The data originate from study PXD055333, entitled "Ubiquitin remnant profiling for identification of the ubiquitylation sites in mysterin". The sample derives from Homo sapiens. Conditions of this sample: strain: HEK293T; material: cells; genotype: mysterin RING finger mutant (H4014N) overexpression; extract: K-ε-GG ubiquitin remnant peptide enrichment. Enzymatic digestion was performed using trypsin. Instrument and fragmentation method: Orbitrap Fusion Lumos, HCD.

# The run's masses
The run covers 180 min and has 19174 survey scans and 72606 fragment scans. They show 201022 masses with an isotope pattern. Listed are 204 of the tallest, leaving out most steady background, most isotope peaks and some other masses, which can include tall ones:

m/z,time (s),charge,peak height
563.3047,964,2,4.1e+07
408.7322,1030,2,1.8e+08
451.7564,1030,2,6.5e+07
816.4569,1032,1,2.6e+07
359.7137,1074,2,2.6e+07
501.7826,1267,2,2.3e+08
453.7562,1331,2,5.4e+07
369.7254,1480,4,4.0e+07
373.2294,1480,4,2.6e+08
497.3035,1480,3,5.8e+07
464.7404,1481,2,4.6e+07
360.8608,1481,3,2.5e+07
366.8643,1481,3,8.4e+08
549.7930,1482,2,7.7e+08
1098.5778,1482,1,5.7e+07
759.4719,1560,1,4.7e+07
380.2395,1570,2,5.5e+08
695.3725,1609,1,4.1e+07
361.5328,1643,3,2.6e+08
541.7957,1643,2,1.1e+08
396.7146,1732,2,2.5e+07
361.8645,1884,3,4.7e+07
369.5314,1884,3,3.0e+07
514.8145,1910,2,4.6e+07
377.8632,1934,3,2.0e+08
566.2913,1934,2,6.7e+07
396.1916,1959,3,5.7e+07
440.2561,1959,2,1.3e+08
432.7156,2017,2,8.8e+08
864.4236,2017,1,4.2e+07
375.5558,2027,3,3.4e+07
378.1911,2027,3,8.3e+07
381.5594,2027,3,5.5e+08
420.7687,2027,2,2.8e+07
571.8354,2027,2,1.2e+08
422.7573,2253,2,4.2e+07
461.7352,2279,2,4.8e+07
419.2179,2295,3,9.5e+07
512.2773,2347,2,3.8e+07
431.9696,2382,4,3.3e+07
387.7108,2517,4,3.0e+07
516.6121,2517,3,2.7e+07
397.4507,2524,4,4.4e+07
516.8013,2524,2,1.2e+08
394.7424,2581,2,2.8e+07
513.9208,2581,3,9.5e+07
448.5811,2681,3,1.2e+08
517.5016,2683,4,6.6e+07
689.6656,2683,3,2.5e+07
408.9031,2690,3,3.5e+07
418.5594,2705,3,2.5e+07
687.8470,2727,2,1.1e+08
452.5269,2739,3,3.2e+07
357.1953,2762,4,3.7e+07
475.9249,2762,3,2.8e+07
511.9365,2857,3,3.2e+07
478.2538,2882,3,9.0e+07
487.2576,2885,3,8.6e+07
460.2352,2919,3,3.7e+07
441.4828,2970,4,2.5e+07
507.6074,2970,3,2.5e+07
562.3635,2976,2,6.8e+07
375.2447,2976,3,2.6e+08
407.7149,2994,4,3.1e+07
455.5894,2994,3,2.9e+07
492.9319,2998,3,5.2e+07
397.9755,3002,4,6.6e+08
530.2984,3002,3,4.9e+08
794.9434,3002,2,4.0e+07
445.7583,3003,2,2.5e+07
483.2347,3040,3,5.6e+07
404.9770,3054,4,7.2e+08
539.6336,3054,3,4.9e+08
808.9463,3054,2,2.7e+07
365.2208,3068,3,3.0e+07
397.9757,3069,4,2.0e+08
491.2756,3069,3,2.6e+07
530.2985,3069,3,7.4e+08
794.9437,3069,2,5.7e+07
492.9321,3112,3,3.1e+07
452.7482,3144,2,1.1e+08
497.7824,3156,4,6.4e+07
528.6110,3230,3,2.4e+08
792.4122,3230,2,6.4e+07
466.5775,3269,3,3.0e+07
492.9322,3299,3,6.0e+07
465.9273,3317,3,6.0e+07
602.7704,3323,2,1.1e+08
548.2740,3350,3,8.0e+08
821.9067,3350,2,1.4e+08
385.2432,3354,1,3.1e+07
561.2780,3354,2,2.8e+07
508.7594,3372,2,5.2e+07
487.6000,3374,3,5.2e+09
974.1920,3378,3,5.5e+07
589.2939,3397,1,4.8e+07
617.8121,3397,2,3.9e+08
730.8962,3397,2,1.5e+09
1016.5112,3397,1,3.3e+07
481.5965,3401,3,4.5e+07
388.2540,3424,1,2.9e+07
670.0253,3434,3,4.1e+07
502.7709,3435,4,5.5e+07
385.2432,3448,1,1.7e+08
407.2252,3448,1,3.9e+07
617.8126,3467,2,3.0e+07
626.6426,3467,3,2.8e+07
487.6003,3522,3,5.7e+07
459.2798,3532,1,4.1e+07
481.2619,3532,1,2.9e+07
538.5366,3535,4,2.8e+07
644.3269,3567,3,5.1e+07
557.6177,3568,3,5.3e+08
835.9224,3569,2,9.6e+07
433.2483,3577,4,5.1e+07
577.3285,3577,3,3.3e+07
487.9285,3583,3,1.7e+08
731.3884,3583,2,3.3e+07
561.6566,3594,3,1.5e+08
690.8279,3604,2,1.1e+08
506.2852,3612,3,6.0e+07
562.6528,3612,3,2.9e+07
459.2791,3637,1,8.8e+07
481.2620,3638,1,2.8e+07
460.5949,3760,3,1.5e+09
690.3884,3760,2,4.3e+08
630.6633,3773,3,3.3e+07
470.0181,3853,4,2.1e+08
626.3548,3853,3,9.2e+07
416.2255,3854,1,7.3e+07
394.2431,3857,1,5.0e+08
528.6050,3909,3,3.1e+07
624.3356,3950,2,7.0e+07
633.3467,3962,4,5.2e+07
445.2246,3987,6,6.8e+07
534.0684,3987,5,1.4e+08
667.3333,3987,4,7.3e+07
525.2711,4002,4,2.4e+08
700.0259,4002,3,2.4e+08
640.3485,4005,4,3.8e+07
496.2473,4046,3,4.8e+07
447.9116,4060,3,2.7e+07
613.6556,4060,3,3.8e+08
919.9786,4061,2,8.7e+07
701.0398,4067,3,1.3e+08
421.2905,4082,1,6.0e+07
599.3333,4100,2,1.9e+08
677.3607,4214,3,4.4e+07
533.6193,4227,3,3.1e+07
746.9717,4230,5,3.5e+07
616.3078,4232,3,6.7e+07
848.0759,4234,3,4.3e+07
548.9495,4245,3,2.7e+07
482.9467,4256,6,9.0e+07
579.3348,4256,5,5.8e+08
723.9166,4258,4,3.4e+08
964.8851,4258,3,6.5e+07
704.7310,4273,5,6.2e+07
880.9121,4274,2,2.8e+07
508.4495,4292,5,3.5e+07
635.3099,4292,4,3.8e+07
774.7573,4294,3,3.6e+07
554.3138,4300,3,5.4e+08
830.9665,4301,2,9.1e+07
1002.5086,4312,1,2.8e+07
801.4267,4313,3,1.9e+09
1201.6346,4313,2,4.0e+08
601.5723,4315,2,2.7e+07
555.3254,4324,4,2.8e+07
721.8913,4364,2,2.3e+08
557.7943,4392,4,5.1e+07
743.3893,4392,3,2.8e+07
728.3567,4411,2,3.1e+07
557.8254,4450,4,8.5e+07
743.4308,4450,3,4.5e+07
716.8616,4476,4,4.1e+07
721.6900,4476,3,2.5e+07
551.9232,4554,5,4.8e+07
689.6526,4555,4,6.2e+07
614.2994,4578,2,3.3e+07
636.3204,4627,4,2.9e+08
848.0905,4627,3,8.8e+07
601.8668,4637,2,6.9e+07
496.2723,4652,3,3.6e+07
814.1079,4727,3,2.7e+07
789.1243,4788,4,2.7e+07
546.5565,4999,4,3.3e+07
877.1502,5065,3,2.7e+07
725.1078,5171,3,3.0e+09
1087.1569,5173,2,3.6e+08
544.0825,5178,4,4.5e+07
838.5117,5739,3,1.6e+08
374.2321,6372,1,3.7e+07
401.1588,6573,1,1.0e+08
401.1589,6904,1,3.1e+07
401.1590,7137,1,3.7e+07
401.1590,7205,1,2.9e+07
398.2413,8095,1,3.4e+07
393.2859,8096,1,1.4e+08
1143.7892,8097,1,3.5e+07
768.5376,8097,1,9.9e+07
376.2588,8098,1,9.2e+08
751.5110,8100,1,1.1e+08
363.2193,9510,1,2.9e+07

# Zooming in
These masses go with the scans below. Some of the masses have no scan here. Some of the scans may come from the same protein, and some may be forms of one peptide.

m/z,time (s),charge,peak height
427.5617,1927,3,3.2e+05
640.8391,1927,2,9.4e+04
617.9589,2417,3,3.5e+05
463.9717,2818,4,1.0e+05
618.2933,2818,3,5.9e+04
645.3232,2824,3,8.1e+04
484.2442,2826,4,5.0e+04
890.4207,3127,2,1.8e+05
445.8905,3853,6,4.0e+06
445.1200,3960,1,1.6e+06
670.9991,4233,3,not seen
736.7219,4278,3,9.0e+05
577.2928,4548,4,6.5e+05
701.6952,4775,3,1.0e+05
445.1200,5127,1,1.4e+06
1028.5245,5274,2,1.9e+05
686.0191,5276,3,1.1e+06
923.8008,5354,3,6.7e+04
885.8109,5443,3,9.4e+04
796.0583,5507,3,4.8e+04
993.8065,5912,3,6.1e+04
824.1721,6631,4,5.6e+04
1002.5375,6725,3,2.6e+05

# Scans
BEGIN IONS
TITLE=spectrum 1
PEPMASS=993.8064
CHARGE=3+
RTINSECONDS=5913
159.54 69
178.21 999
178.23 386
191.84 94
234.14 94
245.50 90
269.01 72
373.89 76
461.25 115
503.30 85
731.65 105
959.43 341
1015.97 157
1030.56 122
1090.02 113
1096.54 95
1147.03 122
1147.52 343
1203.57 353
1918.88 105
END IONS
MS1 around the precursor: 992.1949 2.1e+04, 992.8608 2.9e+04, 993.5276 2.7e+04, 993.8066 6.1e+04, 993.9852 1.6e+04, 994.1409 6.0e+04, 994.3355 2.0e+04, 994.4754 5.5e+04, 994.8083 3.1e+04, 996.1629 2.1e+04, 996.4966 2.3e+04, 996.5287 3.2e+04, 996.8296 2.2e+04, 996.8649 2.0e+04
Explained peaks:
234.14 → y2
461.25 → internal-AFK[+114.0429]
503.30 → internal-FK[+114.0429]L
959.43 → y17++
1015.97 → y18++
1147.03 → y20++
1203.57 → y21++
Ranking:
  [+42.0106]-AAFK[+114.0429]LDFLPEMMVDHC[+57.0215]SLNSSPVSK (confidence 60%)
Protein: Isoform 4 of CUGBP Elav-like family member 1 (CELF1, Q92879-4), if the peptide is right

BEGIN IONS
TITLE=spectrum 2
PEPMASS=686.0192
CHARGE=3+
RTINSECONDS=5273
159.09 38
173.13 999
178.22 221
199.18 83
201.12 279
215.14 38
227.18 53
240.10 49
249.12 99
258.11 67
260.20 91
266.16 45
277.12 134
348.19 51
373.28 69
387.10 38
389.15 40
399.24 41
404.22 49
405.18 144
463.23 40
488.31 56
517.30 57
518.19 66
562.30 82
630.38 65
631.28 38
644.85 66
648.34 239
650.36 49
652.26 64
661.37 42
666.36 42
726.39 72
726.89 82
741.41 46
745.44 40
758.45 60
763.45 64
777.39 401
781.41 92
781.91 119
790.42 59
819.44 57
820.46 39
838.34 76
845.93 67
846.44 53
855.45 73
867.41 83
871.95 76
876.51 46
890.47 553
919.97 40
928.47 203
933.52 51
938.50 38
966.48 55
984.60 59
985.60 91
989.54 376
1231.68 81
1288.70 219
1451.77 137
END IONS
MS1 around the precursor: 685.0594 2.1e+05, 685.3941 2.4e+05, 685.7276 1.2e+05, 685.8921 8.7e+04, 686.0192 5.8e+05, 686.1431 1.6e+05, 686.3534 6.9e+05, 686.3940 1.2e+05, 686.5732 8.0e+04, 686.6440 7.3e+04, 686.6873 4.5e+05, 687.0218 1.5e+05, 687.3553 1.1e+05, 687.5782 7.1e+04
Explained peaks:
173.13 → a2
199.18 → internal-II-CO
201.12 → b2
227.18 → internal-II
240.10 → internal-EQ-H2O
249.12 → internal-FE-CO
258.11 → internal-EQ
260.20 → y2
277.12 → internal-FE
348.19 → b3
373.28 → y3
389.15 → internal-C[+57.0215]DI
399.24 → internal-GK[+114.0429]V
405.18 → internal-FEQ
463.23 → internal-YGK[+114.0429]
488.31 → y4
518.19 → internal-LEC[+57.0215]D
562.30 → internal-YGK[+114.0429]V
644.85 → y10++
648.34 → y5
726.39 → y11++
726.89 → y11++ 13C
777.39 → y6
781.41 → y12-H2O++
781.91 → y12-NH3++
790.42 → y12++
845.93 → y13-H2O++
890.47 → y7
928.47 → y14++
989.54 → y8
1231.68 → y9
1288.70 → y10
1451.77 → y11
Ranking:
  SLFEQYGK[+114.0429]VLEC[+57.0215]DIIK (confidence 99%)
Protein: RNA-binding protein 4 (RBM4, Q9BWF3) (or a close relative)

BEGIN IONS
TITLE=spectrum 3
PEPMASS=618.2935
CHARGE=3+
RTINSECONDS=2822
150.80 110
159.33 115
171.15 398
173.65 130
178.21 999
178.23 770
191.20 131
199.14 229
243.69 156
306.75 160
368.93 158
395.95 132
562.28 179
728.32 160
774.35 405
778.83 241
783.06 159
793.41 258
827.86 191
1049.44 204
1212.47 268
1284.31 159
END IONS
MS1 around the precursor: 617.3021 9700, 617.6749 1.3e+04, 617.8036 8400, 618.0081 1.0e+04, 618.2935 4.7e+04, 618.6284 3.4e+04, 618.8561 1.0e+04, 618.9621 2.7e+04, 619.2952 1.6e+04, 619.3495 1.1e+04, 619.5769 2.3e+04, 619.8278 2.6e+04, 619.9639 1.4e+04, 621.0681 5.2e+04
Explained peaks:
171.15 → a2
199.14 → b2
562.28 → y4
774.35 → y6
827.86 → y12++
1212.47 → y9
Ranking:
  VVVTK[+114.0429]YC[+57.0215]DPDSYHR (confidence 90%)
Protein: Splicing factor U2AF 65 kDa subunit (U2AF2, P26368)

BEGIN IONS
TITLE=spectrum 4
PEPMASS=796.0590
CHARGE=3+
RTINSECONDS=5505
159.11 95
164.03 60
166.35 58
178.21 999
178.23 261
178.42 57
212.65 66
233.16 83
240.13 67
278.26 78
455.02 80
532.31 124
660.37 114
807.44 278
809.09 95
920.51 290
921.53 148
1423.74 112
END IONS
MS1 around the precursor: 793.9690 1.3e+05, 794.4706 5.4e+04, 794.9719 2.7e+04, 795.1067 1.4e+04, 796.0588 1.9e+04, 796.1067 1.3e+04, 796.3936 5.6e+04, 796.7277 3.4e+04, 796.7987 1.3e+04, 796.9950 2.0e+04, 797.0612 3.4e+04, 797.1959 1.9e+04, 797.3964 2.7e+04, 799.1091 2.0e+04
Explained peaks:
159.11 → a2
532.31 → y5
660.37 → y6
807.44 → y7
920.51 → y8
1423.74 → y13
Ranking:
  SVDETTQAMAFDGIIFQGQSLK (confidence 60%)
Protein: Splicing factor U2AF 65 kDa subunit (U2AF2, P26368), if the peptide is right

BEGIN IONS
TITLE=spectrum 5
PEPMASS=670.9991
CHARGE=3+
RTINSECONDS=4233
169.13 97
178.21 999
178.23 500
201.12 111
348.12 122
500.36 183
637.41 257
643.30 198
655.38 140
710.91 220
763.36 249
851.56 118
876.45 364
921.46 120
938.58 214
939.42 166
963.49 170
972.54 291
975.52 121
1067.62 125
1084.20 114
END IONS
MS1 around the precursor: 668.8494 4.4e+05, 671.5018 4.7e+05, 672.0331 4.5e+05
Explained peaks:
763.36 → y6
876.45 → y7
939.42 → b7
975.52 → y8
Ranking:
  AK[+114.0429]FEEYGPVIEC[+57.0215]DIVK (confidence 90%)
Protein: RNA-binding protein 4 (RBM4, Q9BWF3) (or a close relative)

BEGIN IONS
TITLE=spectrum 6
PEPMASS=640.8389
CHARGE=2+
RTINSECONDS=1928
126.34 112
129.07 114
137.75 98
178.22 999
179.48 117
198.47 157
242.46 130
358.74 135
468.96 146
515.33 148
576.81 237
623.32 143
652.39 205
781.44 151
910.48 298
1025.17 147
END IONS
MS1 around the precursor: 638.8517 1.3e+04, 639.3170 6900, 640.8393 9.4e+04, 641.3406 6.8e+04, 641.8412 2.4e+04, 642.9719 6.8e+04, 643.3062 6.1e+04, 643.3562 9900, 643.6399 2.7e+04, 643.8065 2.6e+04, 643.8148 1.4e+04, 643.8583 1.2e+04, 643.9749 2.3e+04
Explained peaks:
129.07 → b2
515.33 → y5
576.81 → y9++
652.39 → y6
781.44 → y7
910.48 → y8
Ranking:
  GAK[+114.0429]EEHGGLIR (confidence 99%)
Protein: Splicing factor U2AF 65 kDa subunit (U2AF2, P26368)

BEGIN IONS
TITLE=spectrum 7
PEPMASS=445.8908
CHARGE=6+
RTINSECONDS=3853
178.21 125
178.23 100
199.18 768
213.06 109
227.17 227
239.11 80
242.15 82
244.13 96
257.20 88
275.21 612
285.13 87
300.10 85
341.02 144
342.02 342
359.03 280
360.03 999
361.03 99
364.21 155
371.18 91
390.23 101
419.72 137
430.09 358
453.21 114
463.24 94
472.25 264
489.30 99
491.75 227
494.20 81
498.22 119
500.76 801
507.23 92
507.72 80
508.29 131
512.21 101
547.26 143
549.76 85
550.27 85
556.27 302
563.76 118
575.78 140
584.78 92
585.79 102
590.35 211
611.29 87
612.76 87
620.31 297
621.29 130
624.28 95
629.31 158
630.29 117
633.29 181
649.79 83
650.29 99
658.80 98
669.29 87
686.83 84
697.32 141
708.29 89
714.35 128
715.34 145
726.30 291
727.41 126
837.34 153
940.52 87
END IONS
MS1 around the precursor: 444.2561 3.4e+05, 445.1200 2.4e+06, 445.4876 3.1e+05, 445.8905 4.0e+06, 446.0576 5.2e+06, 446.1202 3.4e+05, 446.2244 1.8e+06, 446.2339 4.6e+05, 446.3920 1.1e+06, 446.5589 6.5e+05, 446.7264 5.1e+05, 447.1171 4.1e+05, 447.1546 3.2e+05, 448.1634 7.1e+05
Explained peaks: -
Ranking: unidentified

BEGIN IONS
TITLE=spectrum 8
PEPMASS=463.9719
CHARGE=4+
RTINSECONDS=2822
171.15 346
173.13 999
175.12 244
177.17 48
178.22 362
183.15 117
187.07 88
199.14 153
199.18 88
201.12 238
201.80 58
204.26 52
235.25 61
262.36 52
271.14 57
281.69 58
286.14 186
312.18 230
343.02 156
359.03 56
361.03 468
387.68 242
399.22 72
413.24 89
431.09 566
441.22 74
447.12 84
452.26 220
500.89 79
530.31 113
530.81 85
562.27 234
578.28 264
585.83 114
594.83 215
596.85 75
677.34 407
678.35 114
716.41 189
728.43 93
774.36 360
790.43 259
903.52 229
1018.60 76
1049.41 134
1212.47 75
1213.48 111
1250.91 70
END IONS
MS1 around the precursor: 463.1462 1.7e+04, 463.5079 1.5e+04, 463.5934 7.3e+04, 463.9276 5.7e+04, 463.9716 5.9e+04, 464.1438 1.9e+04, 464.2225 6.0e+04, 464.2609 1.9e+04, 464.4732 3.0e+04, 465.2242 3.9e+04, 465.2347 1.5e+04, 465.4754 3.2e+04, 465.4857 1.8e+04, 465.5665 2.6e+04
The same neutral mass as scan 3, at another charge and at about the same time. Shared peaks include that scan's b2, y4, y6 and y9.
Explained peaks:
171.15 → a2
175.12 → y1
199.14 → b2
312.18 → y2
387.68 → y6++
562.27 → y4
774.36 → y6
1049.41 → y8
1212.47 → y9
1213.48 → y9 13C
Ranking:
  VVVTK[+114.0429]YC[+57.0215]DPDSYHR (confidence 99%)
Protein: Splicing factor U2AF 65 kDa subunit (U2AF2, P26368)

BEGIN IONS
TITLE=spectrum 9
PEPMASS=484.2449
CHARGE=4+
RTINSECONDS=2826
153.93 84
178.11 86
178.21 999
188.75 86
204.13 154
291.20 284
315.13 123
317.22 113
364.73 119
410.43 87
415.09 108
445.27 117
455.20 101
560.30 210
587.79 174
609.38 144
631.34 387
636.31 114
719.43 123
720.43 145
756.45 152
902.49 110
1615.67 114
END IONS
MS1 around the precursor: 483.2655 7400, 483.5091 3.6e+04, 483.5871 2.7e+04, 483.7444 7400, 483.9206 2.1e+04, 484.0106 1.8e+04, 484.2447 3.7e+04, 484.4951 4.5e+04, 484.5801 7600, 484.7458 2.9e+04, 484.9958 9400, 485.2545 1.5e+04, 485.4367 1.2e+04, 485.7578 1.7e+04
Explained peaks:
204.13 → y2
315.13 → internal-ADQ
317.22 → y3
445.27 → y4
560.30 → y5
587.79 → b9++
609.38 → b4
631.34 → y6
756.45 → b5
Ranking:
  RK[+114.0429]PLFC[+57.0215]GNSEADQLGK (confidence 99%)
Protein: Cyclin-dependent kinase 4 (CDK4, P11802)

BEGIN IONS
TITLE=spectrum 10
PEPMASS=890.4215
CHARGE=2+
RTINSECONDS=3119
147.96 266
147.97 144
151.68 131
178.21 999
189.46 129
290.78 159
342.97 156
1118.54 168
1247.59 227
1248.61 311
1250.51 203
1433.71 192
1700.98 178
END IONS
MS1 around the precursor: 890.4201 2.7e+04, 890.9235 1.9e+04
Explained peaks:
1118.54 → y10
1247.59 → y11
1433.71 → y13
Ranking:
  SC[+57.0215]VSVEWAEGGATK[+114.0429]GK (confidence 50%)
  SC[+57.0215]VSVEWAEGGATKGK[+114.0429] (confidence 5%)
The doubt is over which residue is modified.
Protein: Kinesin-like protein KIF2C (KIF2C, Q99661), if the peptide is right

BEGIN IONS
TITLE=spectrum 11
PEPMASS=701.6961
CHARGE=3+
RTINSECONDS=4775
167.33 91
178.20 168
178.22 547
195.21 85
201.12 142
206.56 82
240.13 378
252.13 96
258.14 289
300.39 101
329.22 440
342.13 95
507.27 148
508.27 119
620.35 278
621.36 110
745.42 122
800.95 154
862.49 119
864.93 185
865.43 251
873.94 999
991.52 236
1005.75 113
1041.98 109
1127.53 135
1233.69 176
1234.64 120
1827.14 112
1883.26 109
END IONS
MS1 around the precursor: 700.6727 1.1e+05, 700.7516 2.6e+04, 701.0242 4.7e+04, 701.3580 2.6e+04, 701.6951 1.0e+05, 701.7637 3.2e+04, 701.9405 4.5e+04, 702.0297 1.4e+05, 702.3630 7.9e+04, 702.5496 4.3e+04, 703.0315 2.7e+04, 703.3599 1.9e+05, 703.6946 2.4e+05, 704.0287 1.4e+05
Explained peaks:
201.12 → b2
240.13 → b3-H2O
258.14 → b3
342.13 → internal-PED
507.27 → y4
620.35 → y5
862.49 → y7
864.93 → y14-H2O++
865.43 → y14-NH3++
873.94 → y14++
991.52 → y8
Ranking:
  LSGVPEDATK[+114.0429]EEILNAFR (confidence 90%)
Protein: RNA-binding protein 6 (RBM6, P78332)

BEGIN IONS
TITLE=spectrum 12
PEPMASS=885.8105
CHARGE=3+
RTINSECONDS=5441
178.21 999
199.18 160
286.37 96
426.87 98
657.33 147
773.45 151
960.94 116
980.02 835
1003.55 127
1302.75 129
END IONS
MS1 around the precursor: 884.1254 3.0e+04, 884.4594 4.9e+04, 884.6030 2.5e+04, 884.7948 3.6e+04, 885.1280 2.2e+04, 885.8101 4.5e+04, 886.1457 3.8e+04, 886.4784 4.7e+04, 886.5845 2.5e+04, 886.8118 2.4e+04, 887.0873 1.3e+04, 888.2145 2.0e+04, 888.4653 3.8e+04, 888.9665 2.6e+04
Explained peaks:
199.18 → a2
773.45 → y8
980.02 → y18++
1003.55 → y10
Ranking:
  ILQNLDPPFSIDGK[+114.0429]MVAVNLATGK (confidence 60%)
Protein: RNA-binding protein 6 (RBM6, P78332), if the peptide is right

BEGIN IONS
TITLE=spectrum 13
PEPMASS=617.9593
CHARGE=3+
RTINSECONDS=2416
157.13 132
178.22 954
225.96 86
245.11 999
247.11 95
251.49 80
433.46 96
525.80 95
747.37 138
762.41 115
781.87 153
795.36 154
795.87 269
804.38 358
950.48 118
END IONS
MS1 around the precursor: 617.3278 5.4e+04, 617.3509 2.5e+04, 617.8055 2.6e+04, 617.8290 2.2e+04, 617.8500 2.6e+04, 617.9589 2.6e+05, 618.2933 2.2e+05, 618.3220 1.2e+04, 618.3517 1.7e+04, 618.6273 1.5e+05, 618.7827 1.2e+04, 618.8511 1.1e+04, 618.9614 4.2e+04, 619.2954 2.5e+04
Explained peaks:
157.13 → a2
245.11 → y2
747.37 → b12++
795.87 → b13-NH3++
804.38 → b13++
950.48 → b8
Ranking:
  ALQHSYLHK[+114.0429]DEGNPE (confidence 60%)
Protein: Cyclin-dependent kinase 4 (CDK4, P11802), if the peptide is right

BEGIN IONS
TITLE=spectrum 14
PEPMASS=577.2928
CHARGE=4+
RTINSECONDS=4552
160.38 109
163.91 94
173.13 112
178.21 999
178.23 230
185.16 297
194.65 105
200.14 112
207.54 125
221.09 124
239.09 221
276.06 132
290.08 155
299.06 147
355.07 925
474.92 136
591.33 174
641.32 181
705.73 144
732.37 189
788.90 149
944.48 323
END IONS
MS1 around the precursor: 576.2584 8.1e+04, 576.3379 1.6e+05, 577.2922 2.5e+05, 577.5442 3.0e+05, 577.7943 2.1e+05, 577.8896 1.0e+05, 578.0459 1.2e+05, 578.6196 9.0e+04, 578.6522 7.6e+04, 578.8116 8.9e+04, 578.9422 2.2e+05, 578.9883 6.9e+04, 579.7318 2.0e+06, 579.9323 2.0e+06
Explained peaks:
185.16 → a2
641.32 → y5
732.37 → y11++
788.90 → y12++
944.48 → y8
Ranking:
  VLEC[+57.0215]DIIK[+114.0429]NYGFVHIEDK (confidence 60%)
Protein: RNA-binding protein 4 (RBM4, Q9BWF3) (or a close relative), if the peptide is right

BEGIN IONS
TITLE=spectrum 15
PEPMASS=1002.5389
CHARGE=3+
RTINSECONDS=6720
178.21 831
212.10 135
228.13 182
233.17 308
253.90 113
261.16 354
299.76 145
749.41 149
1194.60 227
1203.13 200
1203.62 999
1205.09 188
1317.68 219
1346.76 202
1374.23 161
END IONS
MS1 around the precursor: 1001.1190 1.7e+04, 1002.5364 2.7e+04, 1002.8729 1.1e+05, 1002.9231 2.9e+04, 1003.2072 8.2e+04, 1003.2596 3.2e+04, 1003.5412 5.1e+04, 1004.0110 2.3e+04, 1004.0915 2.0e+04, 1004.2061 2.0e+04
Explained peaks:
228.13 → internal-IGG
233.17 → a2
261.16 → b2
749.41 → y7
1194.60 → y20-NH3++
1203.13 → y20++
1317.68 → b12
1346.76 → y11
Ranking:
  LFIGGLPNYLNDDQVK[+114.0429]ELLTSFGPLK (confidence 60%)
Protein: Splicing factor U2AF 65 kDa subunit (U2AF2, P26368), if the peptide is right

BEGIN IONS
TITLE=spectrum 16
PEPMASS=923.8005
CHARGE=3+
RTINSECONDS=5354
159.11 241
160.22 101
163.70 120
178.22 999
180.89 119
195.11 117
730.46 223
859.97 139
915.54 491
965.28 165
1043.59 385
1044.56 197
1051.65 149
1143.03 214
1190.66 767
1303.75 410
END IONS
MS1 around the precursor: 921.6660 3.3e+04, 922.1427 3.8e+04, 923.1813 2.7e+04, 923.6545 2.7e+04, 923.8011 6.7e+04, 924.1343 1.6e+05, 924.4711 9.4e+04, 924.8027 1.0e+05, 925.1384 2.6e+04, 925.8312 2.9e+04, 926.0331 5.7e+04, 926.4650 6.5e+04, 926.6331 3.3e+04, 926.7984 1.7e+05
Explained peaks:
159.11 → a2
730.46 → y5
859.97 → y14-NH3++
915.54 → y7
1043.59 → y8
1190.66 → y9
1303.75 → y10
Ranking:
  SVDETTQAMAFDGIIFQGQSLK[+114.0429]IR (confidence 60%)
Protein: Splicing factor U2AF 65 kDa subunit (U2AF2, P26368), if the peptide is right

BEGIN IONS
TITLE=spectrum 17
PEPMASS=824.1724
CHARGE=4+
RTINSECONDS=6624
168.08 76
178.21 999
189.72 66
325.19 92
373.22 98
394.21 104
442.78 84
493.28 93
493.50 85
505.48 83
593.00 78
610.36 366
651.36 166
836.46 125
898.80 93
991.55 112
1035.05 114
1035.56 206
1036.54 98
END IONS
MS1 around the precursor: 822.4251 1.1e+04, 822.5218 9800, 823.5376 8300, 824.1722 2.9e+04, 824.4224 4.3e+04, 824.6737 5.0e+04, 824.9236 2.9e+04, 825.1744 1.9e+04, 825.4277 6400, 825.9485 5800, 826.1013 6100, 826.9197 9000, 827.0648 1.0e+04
Explained peaks:
325.19 → b3
394.21 → b4-H2O
493.28 → b5-H2O
610.36 → b6
651.36 → y4
836.46 → b8
991.55 → y16++
1035.05 → y17++
1035.56 → y17++ 13C
Ranking:
  PVQSVVPEMEESGAQLLLEMLTFNPHK[+114.0429]R (confidence 60%)
Protein: Cyclin-dependent kinase 4 (CDK4, P11802), if the peptide is right

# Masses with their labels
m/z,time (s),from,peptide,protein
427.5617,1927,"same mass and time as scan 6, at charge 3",GAK[+114.0429]EEHGGLIR,U2AF2
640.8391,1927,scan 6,GAK[+114.0429]EEHGGLIR,U2AF2
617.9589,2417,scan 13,ALQHSYLHK[+114.0429]DEGNPE (uncertain),"CDK4, if the peptide is right"
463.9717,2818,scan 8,VVVTK[+114.0429]YC[+57.0215]DPDSYHR,U2AF2
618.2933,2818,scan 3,VVVTK[+114.0429]YC[+57.0215]DPDSYHR,U2AF2
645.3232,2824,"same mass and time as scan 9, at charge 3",RK[+114.0429]PLFC[+57.0215]GNSEADQLGK,CDK4
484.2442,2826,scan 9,RK[+114.0429]PLFC[+57.0215]GNSEADQLGK,CDK4
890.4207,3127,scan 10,SC[+57.0215]VSVEWAEGGATK[+114.0429]GK (uncertain),"KIF2C, if the peptide is right"
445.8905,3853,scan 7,no label,-
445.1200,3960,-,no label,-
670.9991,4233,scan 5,AK[+114.0429]FEEYGPVIEC[+57.0215]DIVK,RBM4 (or a close relative)
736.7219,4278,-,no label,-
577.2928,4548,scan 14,VLEC[+57.0215]DIIK[+114.0429]NYGFVHIEDK (uncertain),"RBM4 (or a close relative), if the peptide is right"
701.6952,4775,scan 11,LSGVPEDATK[+114.0429]EEILNAFR,RBM6
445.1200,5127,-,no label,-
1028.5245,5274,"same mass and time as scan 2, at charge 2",SLFEQYGK[+114.0429]VLEC[+57.0215]DIIK,RBM4 (or a close relative)
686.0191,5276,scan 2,SLFEQYGK[+114.0429]VLEC[+57.0215]DIIK,RBM4 (or a close relative)
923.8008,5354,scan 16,SVDETTQAMAFDGIIFQGQSLK[+114.0429]IR (uncertain),"U2AF2, if the peptide is right"
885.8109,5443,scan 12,ILQNLDPPFSIDGK[+114.0429]MVAVNLATGK (uncertain),"RBM6, if the peptide is right"
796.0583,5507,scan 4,SVDETTQAMAFDGIIFQGQSLK (uncertain),"U2AF2, if the peptide is right"
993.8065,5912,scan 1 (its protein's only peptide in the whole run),[+42.0106]-AAFK[+114.0429]LDFLPEMMVDHC[+57.0215]SLNSSPVSK (uncertain),"CELF1, if the peptide is right (rests on one peptide)"
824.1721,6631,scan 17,PVQSVVPEMEESGAQLLLEMLTFNPHK[+114.0429]R (uncertain),"CDK4, if the peptide is right"
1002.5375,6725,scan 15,LFIGGLPNYLNDDQVK[+114.0429]ELLTSFGPLK (uncertain),"U2AF2, if the peptide is right"

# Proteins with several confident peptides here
- Scans 2 and 5: 2 peptides of RNA-binding protein 4 (RBM4, Q9BWF3). These scans cover residues 20-35 and 96-111 of its 364 residues. Each could also come from a close relative. Scan 14 may belong here too.
- Scans 3, 6 and 8: 2 peptides of Splicing factor U2AF 65 kDa subunit (U2AF2, P26368). These scans cover residues 68-78 and 458-471 of its 475 residues. Scans 4, 15 and 16 may belong here too.